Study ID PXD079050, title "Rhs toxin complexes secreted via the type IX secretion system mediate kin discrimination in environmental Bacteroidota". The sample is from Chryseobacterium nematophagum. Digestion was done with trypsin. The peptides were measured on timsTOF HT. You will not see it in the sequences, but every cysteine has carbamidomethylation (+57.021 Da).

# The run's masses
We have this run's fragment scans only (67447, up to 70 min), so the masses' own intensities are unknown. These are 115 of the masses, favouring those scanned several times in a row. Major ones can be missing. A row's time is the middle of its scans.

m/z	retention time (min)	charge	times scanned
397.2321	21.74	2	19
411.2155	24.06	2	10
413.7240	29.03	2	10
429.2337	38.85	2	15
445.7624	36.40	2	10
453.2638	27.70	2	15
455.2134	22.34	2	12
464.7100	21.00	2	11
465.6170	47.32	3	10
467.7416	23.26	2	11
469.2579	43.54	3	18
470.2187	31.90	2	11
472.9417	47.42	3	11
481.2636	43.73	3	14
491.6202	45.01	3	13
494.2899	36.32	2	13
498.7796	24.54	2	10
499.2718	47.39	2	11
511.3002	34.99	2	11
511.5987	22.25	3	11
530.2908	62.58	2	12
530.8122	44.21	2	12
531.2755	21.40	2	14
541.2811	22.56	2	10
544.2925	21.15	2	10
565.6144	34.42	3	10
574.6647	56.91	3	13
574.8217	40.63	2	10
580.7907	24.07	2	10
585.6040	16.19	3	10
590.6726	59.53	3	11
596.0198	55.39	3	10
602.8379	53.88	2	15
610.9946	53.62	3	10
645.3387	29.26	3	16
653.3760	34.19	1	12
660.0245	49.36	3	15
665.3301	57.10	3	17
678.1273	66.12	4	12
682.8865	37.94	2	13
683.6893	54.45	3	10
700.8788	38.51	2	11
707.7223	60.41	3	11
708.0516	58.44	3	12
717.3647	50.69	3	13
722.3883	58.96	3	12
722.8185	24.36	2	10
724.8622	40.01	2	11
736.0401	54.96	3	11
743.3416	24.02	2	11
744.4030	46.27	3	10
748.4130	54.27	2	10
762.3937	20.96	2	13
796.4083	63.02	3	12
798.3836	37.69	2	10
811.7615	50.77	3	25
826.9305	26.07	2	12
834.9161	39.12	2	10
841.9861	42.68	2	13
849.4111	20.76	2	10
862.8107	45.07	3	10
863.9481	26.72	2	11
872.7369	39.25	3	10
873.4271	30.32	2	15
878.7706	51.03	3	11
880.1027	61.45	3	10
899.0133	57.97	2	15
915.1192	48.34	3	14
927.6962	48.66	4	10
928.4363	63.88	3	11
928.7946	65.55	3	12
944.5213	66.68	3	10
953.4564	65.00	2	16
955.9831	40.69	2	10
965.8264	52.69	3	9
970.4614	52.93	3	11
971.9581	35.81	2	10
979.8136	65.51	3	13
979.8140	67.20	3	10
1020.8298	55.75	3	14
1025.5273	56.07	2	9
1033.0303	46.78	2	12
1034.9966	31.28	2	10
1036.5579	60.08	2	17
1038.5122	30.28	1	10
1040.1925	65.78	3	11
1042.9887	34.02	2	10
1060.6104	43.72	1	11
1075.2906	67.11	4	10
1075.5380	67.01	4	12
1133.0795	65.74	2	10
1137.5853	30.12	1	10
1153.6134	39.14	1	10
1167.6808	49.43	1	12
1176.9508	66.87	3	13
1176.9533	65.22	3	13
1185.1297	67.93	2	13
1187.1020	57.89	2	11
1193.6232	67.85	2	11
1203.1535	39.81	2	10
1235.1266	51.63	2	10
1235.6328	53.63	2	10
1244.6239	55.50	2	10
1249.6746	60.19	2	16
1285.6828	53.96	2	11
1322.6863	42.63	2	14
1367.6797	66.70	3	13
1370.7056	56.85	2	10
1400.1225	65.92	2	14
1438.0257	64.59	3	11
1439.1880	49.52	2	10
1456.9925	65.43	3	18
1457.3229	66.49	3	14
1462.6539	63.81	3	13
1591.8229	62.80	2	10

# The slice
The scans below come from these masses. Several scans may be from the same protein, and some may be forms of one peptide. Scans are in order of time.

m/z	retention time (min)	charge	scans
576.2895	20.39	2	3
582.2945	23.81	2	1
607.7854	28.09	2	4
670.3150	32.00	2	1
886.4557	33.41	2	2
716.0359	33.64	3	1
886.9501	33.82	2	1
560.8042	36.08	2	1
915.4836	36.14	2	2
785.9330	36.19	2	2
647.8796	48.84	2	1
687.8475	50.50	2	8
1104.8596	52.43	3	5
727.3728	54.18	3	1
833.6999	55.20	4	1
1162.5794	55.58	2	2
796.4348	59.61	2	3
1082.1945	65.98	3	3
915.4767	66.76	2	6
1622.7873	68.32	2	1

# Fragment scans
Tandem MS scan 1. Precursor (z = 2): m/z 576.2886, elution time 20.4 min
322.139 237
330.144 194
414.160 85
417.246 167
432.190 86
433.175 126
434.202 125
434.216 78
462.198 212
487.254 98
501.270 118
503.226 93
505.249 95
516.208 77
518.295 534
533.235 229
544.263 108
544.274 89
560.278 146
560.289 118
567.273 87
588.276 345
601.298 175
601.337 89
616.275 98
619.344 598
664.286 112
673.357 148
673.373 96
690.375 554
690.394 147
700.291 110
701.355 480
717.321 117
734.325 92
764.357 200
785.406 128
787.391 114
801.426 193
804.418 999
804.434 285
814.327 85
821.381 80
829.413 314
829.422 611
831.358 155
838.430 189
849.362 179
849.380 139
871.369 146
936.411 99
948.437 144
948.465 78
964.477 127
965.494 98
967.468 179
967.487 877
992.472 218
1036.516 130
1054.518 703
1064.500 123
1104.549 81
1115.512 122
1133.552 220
Interpretation: PSYNATTNVGK 0.99
Marked peaks:
b3-H2O	330.144
y4	417.246
a4	434.202
b4	462.198
y5-NH3	501.270
b5-NH3	516.208
y5	518.295
b5	533.235
parent-H2O²⁺	567.273
y6-H2O	601.337
b6-H2O	616.275
y6	619.344
y7-NH3	673.357
y7	690.375
b7-H2O	717.321
y8-NH3	787.391
y8	804.418
a8	821.381
b8-H2O	831.358
b8	849.380
b9	948.437
y9	967.487
y10-H2O	1036.516
y10	1054.518

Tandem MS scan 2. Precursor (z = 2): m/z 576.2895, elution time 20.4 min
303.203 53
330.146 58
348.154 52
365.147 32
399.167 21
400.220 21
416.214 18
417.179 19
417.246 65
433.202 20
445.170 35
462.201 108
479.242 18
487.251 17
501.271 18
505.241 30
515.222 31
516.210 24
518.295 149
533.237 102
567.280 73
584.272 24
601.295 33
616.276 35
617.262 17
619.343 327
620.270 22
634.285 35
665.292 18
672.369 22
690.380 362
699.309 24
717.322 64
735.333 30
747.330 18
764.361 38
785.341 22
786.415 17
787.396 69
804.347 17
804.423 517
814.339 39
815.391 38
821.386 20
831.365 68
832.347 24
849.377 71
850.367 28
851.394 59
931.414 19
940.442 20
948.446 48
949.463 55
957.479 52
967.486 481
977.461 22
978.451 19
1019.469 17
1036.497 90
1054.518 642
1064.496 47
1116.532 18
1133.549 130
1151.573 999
Same precursor as scan 1 and at about the same time. Shared peaks include scan 1's b9, y4, y5, y6, y7, y8, y9 and y10.
Interpretation: PSYNATTNVGK 0.99
Marked peaks:
y3	303.203
b3-H2O	330.146
b3	348.154
int SYN	365.147
y4-NH3	400.220
int TTNV	416.214
y4	417.246
b4-NH3	445.170
b4	462.201
y5-NH3	501.271
a5	505.241
b5-H2O	515.222
b5-NH3	516.210
y5	518.295
b5	533.237
parent-H2O²⁺	567.280
b6-H2O	616.276
b6-NH3	617.262
y6	619.343
b6	634.285
y7-H2O	672.369
y7	690.380
b7-H2O	717.322
b7	735.333
y8-H2O	786.415
y8-NH3	787.396
y8	804.423
a8	821.386
b8-H2O	831.365
b8-NH3	832.347
b8	849.377
b9-NH3	931.414
b9	948.446
y9	967.486
y10	1054.518
parent	1151.573

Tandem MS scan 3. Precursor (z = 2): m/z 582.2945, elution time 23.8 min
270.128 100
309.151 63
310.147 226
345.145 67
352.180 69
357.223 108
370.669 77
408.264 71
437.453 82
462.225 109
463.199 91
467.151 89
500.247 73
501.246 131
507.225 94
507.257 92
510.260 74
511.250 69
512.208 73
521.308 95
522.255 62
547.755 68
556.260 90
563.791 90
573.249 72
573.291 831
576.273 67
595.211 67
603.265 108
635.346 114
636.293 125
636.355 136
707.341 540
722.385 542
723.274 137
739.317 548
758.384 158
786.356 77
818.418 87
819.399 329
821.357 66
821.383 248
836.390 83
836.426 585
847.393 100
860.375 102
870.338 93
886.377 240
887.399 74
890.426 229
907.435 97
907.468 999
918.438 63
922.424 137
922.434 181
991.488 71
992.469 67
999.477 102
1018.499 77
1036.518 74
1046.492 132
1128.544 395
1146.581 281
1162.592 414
Interpretation: QQANSNNFLK 0.99
Marked peaks:
b3-H2O	310.147
b5-NH3	512.208
y4	521.308
parent-H2O²⁺	573.291
y5	635.346
y6	722.385
b7-H2O	739.317
y7-H2O	818.418
y7-NH3	819.399
y7	836.426
b8-H2O	886.377
y8-NH3	890.426
y8	907.468
b9-H2O	999.477
y9-NH3	1018.499

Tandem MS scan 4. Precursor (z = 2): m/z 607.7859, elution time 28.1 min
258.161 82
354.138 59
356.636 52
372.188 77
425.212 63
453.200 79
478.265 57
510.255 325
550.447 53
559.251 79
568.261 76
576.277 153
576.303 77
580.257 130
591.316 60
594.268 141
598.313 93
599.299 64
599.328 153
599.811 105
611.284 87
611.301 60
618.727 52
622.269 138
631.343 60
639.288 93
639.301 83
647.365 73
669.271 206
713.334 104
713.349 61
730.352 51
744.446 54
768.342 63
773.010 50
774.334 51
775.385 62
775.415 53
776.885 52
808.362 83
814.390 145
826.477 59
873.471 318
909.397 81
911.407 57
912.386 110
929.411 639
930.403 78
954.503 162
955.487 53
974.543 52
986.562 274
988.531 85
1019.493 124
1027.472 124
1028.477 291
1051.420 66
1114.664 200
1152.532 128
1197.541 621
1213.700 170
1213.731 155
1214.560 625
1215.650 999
Interpretation: WVDTHWENK 0.99
Marked peaks:
a2	258.161
int DTH	354.138
y3-H2O	372.188
y4-NH3	559.251
y4	576.277
b5	639.288
y5	713.334
y6	814.390
y7-H2O	911.407
y7-NH3	912.386
y7	929.411
y8	1028.477
b8-NH3	1051.420
parent	1214.560

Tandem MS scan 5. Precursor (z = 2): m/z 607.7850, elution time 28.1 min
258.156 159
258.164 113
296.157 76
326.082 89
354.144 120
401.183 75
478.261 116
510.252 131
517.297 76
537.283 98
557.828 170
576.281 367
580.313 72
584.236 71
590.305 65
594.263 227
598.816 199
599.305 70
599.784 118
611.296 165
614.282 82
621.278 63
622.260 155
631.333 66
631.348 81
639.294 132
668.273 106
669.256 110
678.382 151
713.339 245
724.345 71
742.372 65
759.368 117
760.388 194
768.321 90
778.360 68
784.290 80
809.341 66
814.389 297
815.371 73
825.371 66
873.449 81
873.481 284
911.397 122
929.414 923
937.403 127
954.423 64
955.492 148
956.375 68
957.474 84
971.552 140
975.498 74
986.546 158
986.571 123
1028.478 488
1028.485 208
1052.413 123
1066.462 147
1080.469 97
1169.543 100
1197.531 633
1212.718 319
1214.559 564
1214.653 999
Same precursor as scan 4 and at about the same time. Recurring here: that scan's b5, y4, y5, y6, y7 and y8.
Interpretation: WVDTHWENK 0.99
Marked peaks:
a2	258.164
int DTH	354.144
b3	401.183
y4	576.281
a5	611.296
b5-H2O	621.278
b5	639.294
y5	713.339
y6	814.389
b6	825.371
y7-H2O	911.397
y7	929.414
b7	954.423
y8	1028.478
parent	1214.559

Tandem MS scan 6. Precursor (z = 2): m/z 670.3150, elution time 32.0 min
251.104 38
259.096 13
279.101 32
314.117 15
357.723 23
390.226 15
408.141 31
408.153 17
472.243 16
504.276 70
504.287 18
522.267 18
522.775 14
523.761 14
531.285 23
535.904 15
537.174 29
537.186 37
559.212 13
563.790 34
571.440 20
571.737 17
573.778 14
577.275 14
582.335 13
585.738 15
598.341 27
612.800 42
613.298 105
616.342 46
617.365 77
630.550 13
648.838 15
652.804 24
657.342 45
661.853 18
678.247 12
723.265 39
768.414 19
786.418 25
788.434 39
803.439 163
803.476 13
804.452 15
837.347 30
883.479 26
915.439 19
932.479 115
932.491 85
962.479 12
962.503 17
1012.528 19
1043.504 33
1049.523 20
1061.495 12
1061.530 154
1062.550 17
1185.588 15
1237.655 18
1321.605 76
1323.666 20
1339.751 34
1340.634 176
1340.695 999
Interpretation: DYEEWLNKDK 0.99
Marked peaks:
a2	251.104
b2	279.101
b3	408.141
y4	504.276
y8-H2O²⁺	522.267
b4	537.186
y9²⁺	612.800
y5	617.365
b5	723.265
y6-NH3	786.418
y6	803.439
y7	932.479
y8-H2O	1043.504
y8	1061.530

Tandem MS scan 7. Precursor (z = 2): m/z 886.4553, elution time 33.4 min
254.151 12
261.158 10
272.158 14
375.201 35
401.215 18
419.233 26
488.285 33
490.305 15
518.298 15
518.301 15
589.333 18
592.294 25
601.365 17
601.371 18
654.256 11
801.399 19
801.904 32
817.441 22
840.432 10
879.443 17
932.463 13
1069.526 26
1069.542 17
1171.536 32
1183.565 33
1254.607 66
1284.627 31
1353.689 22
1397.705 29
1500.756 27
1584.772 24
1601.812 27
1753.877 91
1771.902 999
Interpretation: AVTFVANHDTDIINNK 0.99
Marked peaks:
b3-H2O	254.151
y2	261.158
b3	272.158
y3	375.201
b4-H2O	401.215
b4	419.233
y4	488.285
a5	490.305
b5	518.298
b6	589.333
y10²⁺	592.294
y5	601.365
y14²⁺	801.399
y14²⁺ 13C	801.904
y7	817.441
b8	840.432
y8	932.463
y9	1069.526
b11	1171.536
y10	1183.565
y11	1254.607
b12	1284.627
y12	1353.689
b13	1397.705
y13	1500.756
y14-NH3	1584.772
y14	1601.812
parent	1771.902

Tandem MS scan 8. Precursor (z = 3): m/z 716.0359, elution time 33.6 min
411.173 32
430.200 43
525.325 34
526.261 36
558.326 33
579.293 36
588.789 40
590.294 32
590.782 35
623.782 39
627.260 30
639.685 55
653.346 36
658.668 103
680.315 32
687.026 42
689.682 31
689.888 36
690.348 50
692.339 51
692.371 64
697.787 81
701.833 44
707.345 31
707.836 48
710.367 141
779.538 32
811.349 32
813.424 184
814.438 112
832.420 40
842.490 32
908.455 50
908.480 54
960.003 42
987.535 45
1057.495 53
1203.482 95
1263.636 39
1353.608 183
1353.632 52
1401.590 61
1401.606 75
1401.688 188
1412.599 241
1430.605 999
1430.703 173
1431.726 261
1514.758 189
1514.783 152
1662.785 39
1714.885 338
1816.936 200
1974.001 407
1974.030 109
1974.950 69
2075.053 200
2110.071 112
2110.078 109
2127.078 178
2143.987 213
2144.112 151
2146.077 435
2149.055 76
Interpretation: ATGTTSILHVDQDEYIARR 0.90
Marked peaks:
y11-H2O²⁺	692.339
parent-NH3³⁺	710.367
y13²⁺	814.438
b17²⁺	908.455
y15²⁺	908.480
y11	1401.688
y12	1514.783
y14	1714.885
y17	1974.001
y18	2075.053

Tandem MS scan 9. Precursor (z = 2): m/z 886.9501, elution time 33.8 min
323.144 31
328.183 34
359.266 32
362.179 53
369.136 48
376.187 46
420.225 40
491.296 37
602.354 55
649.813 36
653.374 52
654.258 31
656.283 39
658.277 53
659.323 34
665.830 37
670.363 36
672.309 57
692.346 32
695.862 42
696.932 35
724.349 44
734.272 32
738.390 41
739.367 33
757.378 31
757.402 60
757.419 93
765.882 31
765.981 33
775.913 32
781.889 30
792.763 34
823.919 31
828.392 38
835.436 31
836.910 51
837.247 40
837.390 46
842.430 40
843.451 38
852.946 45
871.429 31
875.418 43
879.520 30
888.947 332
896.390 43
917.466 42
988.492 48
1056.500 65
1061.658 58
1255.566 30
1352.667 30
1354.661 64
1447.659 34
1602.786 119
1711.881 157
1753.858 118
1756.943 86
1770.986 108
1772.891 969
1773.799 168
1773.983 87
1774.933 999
Interpretation: not identified

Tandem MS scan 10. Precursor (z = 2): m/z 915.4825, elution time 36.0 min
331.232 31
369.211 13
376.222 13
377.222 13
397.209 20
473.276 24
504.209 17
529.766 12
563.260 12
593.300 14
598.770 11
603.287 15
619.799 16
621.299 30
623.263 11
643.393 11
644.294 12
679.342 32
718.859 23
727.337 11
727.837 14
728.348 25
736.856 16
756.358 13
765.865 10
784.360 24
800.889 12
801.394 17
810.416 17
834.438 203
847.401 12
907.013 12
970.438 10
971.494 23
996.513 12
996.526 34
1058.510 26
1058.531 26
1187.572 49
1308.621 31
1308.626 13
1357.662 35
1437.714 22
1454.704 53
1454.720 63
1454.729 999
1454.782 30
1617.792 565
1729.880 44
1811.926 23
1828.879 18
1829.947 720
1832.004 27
Interpretation: VIYPGLESHPQYDLAK 0.99
Marked peaks:
y3	331.232
b3	376.222
int PGLE	397.209
b4	473.276
int PQYD	504.209
y9²⁺	529.766
int PGLESH	621.299
y12²⁺	679.342
y13-H2O²⁺	718.859
y14-NH3²⁺	800.889
y14-NH3²⁺ 13C	801.394
y7	834.438
y8	971.494
b9	996.513
y9	1058.531
y10	1187.572
y12	1357.662
y13-NH3	1437.714
y13	1454.729
y14	1617.792
parent	1829.947

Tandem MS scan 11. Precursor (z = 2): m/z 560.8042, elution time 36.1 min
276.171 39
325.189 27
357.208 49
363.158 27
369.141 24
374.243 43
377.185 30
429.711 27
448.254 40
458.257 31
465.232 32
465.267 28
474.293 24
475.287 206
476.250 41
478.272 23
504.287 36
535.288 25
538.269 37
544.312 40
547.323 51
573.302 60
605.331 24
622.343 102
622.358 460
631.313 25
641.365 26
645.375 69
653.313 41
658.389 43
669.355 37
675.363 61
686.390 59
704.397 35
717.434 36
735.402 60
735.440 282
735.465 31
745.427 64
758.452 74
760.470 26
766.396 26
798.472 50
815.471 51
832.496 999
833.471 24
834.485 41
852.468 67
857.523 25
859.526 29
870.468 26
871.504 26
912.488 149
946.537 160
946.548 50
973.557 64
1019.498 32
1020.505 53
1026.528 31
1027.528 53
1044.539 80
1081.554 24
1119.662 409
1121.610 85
Interpretation: SSNPIFTNLK 0.99
Marked peaks:
int NPI	325.189
b4-NH3	369.141
y3	374.243
y4-NH3	458.257
y4	475.287
int IFTN	476.250
int PIFTN	573.302
y5-NH3	605.331
y5	622.358
int PIFTNL	686.390
y6-H2O	717.434
y6	735.440
y7-NH3	815.471
y7	832.496
y8	946.537

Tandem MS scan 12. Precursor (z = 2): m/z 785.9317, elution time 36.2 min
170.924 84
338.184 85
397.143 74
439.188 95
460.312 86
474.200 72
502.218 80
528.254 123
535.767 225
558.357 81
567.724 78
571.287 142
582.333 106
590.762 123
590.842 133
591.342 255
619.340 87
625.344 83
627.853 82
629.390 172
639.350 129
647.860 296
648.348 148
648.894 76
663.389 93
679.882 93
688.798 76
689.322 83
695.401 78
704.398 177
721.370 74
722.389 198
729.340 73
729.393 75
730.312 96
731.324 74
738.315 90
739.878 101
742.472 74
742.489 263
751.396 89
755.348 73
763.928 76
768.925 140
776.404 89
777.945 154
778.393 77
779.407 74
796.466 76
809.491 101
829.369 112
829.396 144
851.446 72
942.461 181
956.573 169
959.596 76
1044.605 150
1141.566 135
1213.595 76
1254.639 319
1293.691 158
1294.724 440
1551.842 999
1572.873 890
Interpretation: YLGGHSDVIAGALVAK 0.99
Marked peaks:
int GHSD	397.143
int HSDV	439.188
b5	528.254
b11²⁺	535.767
y6	558.357
b12²⁺	571.287
y12-NH3²⁺	582.333
y12²⁺	590.842
y13²⁺	619.340
y7	629.390
y14-NH3²⁺	639.350
y14²⁺	647.860
y15-H2O²⁺	695.401
y15²⁺	704.398
b7	730.312
y8	742.489
b8	829.396
b9	942.461
y10	956.573
b12	1141.566
b13	1254.639
y14	1294.724

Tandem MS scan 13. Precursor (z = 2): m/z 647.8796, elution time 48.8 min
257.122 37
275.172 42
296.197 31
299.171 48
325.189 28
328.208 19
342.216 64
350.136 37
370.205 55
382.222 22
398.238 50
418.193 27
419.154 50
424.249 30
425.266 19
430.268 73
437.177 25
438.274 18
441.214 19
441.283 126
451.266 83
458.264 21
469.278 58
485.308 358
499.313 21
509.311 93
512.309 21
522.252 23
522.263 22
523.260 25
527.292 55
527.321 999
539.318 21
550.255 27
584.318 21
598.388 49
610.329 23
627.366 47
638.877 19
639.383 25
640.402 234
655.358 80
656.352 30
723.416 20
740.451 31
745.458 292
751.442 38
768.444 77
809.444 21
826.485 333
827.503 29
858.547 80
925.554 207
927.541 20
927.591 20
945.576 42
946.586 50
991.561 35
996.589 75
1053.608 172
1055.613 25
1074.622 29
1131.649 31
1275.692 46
Interpretation: AGIGAVWLPPVSK 0.99
Marked peaks:
b4	299.171
a5	342.216
b5	370.205
y4	430.268
a6	441.283
b6-H2O	451.266
b6	469.278
y5-H2O	509.311
y5	527.321
a7	627.366
parent-H2O²⁺	638.877
parent-H2O²⁺ 13C	639.383
y6	640.402
b7	655.358
a8	740.451
b8	768.444
y7	826.485
y8	925.554
y9	996.589
y10	1053.608
Probable co-eluting peptide: YGESIFIPLGAK (2+, m/z 647.85): y3 275.172, b3 350.136, y5 485.308, b5 550.255, y7 745.458, y8 858.547, y9 945.576, y10 1074.622, y11 1131.649

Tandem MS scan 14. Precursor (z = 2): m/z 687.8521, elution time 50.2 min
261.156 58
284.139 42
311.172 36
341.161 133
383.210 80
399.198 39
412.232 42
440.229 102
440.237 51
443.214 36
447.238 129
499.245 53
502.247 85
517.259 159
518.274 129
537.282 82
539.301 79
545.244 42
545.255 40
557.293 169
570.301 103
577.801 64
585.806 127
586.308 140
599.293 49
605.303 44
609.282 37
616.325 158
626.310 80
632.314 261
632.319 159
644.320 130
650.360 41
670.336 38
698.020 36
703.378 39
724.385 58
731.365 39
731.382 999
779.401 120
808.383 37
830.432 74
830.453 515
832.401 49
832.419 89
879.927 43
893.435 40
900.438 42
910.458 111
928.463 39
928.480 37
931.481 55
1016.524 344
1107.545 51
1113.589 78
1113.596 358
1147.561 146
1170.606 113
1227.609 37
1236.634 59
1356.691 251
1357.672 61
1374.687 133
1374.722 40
Interpretation: GFGPWVVNAWNK 0.99
Marked peaks:
y2	261.156
int PW	284.139
b4-H2O	341.161
int PWV	383.210
int GPWV	440.229
y3	447.238
a5	517.259
y4	518.274
b5	545.255
y9²⁺	557.293
y10²⁺	585.806
y10²⁺ 13C	586.308
a6	616.325
b6-H2O	626.310
y5	632.314
b6	644.320
y6	731.382
y7	830.453
b9-H2O	910.458
b9	928.463
y8	1016.524
y9	1113.589
y10	1170.606
parent	1374.687
Probable co-eluting peptide: NIESVEVIDGSGR (2+, m/z 687.85): y7 703.378, y8 832.419, y9 931.481, y11 1147.561

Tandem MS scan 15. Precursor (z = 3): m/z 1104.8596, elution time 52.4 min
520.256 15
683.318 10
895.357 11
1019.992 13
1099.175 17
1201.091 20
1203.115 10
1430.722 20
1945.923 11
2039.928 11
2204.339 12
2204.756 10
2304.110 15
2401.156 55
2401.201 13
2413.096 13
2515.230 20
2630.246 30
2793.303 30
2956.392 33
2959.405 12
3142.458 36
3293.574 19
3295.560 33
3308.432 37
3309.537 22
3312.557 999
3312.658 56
Interpretation: GLWYYDNPSGTINGGTWRPFEPTACSIPR 0.90
Marked peaks:
b4	520.256
b5	683.318
b7-NH3	895.357
b18²⁺	1019.992
parent-NH3³⁺	1099.175
y22²⁺	1201.091
y12	1430.722
y17	1945.923
y21	2304.110
y22	2401.156
y23	2515.230
y24	2630.246
y25	2793.303
y26	2956.392
y27	3142.458
parent	3312.557

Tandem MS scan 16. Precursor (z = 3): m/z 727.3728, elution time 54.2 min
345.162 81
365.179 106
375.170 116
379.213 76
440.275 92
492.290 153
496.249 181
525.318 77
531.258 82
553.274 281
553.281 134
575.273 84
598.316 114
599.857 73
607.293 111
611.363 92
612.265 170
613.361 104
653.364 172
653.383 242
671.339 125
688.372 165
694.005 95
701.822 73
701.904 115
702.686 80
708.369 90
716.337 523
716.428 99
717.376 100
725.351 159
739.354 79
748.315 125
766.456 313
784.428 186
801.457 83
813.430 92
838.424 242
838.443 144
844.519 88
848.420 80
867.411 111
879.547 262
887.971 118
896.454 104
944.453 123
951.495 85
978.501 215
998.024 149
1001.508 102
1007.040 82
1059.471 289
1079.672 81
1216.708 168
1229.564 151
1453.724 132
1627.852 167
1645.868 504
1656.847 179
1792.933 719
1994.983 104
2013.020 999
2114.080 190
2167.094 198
Interpretation: LLNPGDEVIAVDDLYGGTYR 0.90
Marked peaks:
y4	496.249
y5	553.274
y6	716.337
b7	739.354
b8	838.424
y8	944.453
y9	1059.471
y11	1229.564
b15	1627.852

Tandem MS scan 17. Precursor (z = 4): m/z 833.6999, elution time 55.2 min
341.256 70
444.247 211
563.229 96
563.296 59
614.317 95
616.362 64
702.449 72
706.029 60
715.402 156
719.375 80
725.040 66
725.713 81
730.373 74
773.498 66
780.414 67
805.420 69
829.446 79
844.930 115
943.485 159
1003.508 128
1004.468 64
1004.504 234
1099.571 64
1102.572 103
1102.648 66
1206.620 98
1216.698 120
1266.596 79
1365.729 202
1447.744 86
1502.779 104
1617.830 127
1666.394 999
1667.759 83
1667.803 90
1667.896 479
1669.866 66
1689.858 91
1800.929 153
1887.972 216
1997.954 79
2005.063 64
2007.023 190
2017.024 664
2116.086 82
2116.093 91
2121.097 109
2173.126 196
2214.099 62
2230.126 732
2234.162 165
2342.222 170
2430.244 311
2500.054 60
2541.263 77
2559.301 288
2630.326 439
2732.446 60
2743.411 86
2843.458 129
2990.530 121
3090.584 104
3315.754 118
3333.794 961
Interpretation: LKVFTLAESLGGVESLANHPALMTHASIPAEK 0.99
Marked peaks:
b3	341.256
y4	444.247
y16³⁺	563.296
b6	702.449
y20³⁺	706.029
y7	715.402
y21³⁺	725.040
b7	773.498
parent-NH3⁴⁺	829.446
b10	1102.648
y24-H2O²⁺	1206.620
b12	1216.698
y13	1365.729
y14	1502.779
parent²⁺	1666.394
y16-H2O	1669.866
y17	1800.929
y18	1887.972
y19	2017.024
y20	2116.086
y21	2173.126
y22	2230.126
y24	2430.244
y25-H2O	2541.263
y25	2559.301
y26	2630.326
y27	2743.411
y30	3090.584

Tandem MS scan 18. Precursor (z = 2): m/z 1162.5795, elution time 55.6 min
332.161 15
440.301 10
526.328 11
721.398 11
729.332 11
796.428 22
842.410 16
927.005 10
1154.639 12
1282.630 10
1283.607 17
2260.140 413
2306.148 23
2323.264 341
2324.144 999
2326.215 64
Interpretation: M[Oxidation]LAYAYILSHEGYPTIFYR 0.90
Marked peaks:
b3	332.161
b6	729.332
y6	796.428
b7	842.410
y10	1282.630
parent	2324.144

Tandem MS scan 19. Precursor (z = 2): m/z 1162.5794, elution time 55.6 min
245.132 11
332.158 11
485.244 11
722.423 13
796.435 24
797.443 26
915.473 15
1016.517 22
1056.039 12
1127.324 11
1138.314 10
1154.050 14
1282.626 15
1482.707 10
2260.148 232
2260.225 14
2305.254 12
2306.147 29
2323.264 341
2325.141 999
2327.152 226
Same precursor as scan 18 and at about the same time. Recurring here: that scan's b3, y6 and y10.
Interpretation: M[Oxidation]LAYAYILSHEGYPTIFYR 0.90
Marked peaks:
b3	332.158
y3	485.244
y6	796.435
y15²⁺	915.473
y8	1016.517
parent-NH3²⁺	1154.050
y10	1282.626

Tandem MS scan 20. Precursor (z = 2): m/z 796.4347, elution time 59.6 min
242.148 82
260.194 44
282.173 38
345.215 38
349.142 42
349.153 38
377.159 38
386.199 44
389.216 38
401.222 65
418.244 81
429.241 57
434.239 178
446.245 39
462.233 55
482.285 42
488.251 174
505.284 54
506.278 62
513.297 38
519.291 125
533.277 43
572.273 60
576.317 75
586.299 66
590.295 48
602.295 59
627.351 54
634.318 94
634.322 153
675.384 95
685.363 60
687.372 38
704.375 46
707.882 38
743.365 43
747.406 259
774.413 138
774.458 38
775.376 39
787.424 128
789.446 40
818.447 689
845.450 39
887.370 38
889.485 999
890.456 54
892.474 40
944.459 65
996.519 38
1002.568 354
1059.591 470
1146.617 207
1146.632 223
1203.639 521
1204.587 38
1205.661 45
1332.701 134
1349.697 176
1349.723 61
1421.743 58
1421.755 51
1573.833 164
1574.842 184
Interpretation: GLAFGSGLAAIDCVLK 0.99
Marked peaks:
b3	242.148
y2	260.194
int FGSG	349.153
b4	389.216
a5	418.244
b5	446.245
y4	519.291
b6	533.277
b7-H2O	572.273
b7	590.295
y5	634.322
b8-H2O	685.363
y6	747.406
b9	774.413
parent-H2O²⁺	787.424
y7	818.447
b10	845.450
y8	889.485
y9	1002.568
y10	1059.591
y11	1146.617
y12	1203.639
y13-H2O	1332.701
y14	1421.743

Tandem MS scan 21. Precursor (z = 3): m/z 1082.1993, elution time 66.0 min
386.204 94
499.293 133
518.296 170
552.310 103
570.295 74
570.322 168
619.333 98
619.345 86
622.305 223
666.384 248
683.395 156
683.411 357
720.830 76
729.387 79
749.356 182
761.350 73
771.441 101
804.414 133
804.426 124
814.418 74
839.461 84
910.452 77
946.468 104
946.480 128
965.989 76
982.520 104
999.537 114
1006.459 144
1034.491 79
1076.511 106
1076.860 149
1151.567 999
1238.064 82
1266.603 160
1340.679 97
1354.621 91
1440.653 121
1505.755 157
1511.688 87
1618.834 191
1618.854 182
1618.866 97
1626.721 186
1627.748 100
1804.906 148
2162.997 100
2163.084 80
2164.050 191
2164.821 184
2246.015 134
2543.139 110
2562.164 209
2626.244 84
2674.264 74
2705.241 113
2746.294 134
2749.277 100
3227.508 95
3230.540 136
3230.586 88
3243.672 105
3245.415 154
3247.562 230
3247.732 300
Against scan 2, this peptide measures about 2093.01 Da heavier. Recurring here: that scan's y5, y6 and y8. Moved by the same mass: that scan's b5 to 2626.244 (b27 here).
Interpretation: LANSIAISSAANSSAFIDASSDPSYNATTNVGK 0.90
Marked peaks:
b4	386.204
b5	499.293
y5	518.296
b6-H2O	552.310
b6	570.322
y6	619.345
b7-NH3	666.384
b7	683.411
y14²⁺	720.830
y8	804.426
b9-H2O	839.461
b11-NH3	982.520
b11	999.537
parent-NH3³⁺	1076.511
y11	1151.567
y25²⁺	1238.064
y12	1266.603
b15-H2O	1340.679
y14	1440.653
b16	1505.755
y15	1511.688
b17	1618.834
y16	1626.721
b19	1804.906
y22	2246.015
y26	2562.164
b27	2626.244
y28	2746.294

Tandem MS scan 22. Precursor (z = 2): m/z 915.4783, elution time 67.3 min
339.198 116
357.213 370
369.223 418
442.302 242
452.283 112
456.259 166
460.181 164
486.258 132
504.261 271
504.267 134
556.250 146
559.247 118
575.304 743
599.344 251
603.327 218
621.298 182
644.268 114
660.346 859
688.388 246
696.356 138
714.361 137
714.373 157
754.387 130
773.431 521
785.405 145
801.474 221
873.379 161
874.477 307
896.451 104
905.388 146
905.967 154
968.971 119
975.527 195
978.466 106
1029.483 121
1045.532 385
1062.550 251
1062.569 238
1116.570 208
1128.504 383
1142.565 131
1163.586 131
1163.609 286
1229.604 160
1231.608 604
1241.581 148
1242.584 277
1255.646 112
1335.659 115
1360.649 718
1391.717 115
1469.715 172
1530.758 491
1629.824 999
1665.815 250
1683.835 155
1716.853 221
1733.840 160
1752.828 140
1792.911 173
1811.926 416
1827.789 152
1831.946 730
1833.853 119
Interpretation: LSVGIEDAEDLIADLEK 0.99
Marked peaks:
b4-H2O	339.198
b4	357.213
b5-H2O	452.283
y4-H2O	486.258
y4	504.267
y5	575.304
b6	599.344
y6	688.388
b7-H2O	696.356
b7	714.361
b8	785.405
y7	801.474
b10	1029.483
y9	1045.532
y10	1116.570
b11	1142.565
y11	1231.608
b12	1255.646
y12	1360.649
y14	1530.758
y15	1629.824
b16-H2O	1665.815
b16	1683.835
y16	1716.853
Probable co-eluting peptide: IGMGTNSPDPSAILDLTSTTLGFSPPR (3+, m/z 915.80): y3 369.223, y4 456.259, y5 603.327, y6 660.346, y7 773.431, b9 873.379, y8 874.477, y9 975.527, b12 1128.504, y11 1163.609, b13 1241.581, y13 1391.717

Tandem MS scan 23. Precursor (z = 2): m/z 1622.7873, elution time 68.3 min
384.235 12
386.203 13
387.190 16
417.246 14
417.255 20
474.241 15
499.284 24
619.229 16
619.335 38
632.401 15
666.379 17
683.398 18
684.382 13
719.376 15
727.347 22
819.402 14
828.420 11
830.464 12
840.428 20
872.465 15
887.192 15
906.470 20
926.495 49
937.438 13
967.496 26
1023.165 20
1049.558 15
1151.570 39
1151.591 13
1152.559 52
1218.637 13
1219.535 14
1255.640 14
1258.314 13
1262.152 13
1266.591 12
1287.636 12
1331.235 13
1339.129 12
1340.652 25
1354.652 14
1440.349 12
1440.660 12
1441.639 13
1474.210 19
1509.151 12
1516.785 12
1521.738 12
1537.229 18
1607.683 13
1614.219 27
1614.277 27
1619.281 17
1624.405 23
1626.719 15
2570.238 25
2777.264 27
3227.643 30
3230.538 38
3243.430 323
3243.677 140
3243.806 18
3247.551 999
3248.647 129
Same neutral mass as scan 21, at another charge, but 2 min later. Shared peaks include scan 21's b4, b5, b7, y6, y11, y12, y14 and y16.
Interpretation: LANSIAISSAANSSAFIDASSDPSYNATTNVGK 0.90
Marked peaks:
b4	386.203
y4	417.246
b5	499.284
y6	619.335
b7-NH3	666.379
b7	683.398
y9	967.496
y11	1151.570
y12	1266.591
b14	1287.636
y14	1440.660
y31-H2O²⁺	1521.738
parent-NH3²⁺	1614.277
y16	1626.719

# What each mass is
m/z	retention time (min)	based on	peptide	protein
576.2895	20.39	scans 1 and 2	PSYNATTNVGK	Uncharacterized protein (A0A3M7LG17)
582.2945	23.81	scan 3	QQANSNNFLK	Uncharacterized protein (A0A3M7LG17)
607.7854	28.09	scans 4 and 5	WVDTHWENK	Alpha-amylase (A0A3M7LA46)
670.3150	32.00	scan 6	DYEEWLNKDK	Alpha-amylase (A0A3M7LA46)
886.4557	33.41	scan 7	AVTFVANHDTDIINNK	Alpha-amylase (A0A3M7LA46)
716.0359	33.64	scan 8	ATGTTSILHVDQDEYIARR	Alpha-amylase (A0A3M7LA46)
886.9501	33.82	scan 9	no label	-
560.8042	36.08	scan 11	SSNPIFTNLK	Uncharacterized protein (A0A3M7LG17)
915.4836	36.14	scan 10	VIYPGLESHPQYDLAK	Cystathionine gamma-synthase (A0A3M7LBQ6)
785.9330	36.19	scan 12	YLGGHSDVIAGALVAK	Cystathionine gamma-synthase (A0A3M7LBQ6)
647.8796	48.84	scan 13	AGIGAVWLPPVSK	Alpha-amylase (A0A3M7LA46)
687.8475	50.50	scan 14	GFGPWVVNAWNK	Alpha-amylase (A0A3M7LA46)
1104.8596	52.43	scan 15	GLWYYDNPSGTINGGTWRPFEPTACSIPR	Uncharacterized protein (A0A3M7LG17)
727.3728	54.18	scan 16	LLNPGDEVIAVDDLYGGTYR	Cystathionine gamma-synthase (A0A3M7LBQ6)
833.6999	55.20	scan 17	LKVFTLAESLGGVESLANHPALMTHASIPAEK	Cystathionine gamma-synthase (A0A3M7LBQ6)
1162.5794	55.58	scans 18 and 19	M[Oxidation]LAYAYILSHEGYPTIFYR	Alpha-amylase (A0A3M7LA46)
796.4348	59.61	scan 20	GLAFGSGLAAIDCVLK	Cystathionine gamma-synthase (A0A3M7LBQ6)
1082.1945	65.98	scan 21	LANSIAISSAANSSAFIDASSDPSYNATTNVGK	Uncharacterized protein (A0A3M7LG17)
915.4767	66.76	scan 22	LSVGIEDAEDLIADLEK	Cystathionine gamma-synthase (A0A3M7LBQ6)
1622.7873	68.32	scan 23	LANSIAISSAANSSAFIDASSDPSYNATTNVGK	Uncharacterized protein (A0A3M7LG17)

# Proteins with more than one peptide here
- Scans 1, 2, 3, 11, 15, 21 and 23: 5 peptides of Uncharacterized protein (D1632_03360, A0A3M7LG17). These scans cover residues 29-61 and 117-165 of its 165 residues.
- Scans 4, 5, 6, 7, 8, 13, 14, 18 and 19: 7 peptides of Alpha-amylase (D1632_16095, A0A3M7LA46). These scans cover residues 101-113, 264-275, 338-382, 394-412 and 435-443 of its 480 residues.
- Scans 10, 12, 16, 17, 20 and 22: 6 peptides of Cystathionine gamma-synthase (D1632_07200, A0A3M7LBQ6). These scans cover residues 68-103, 196-211, 272-287, 316-347 and 360-376 of its 379 residues.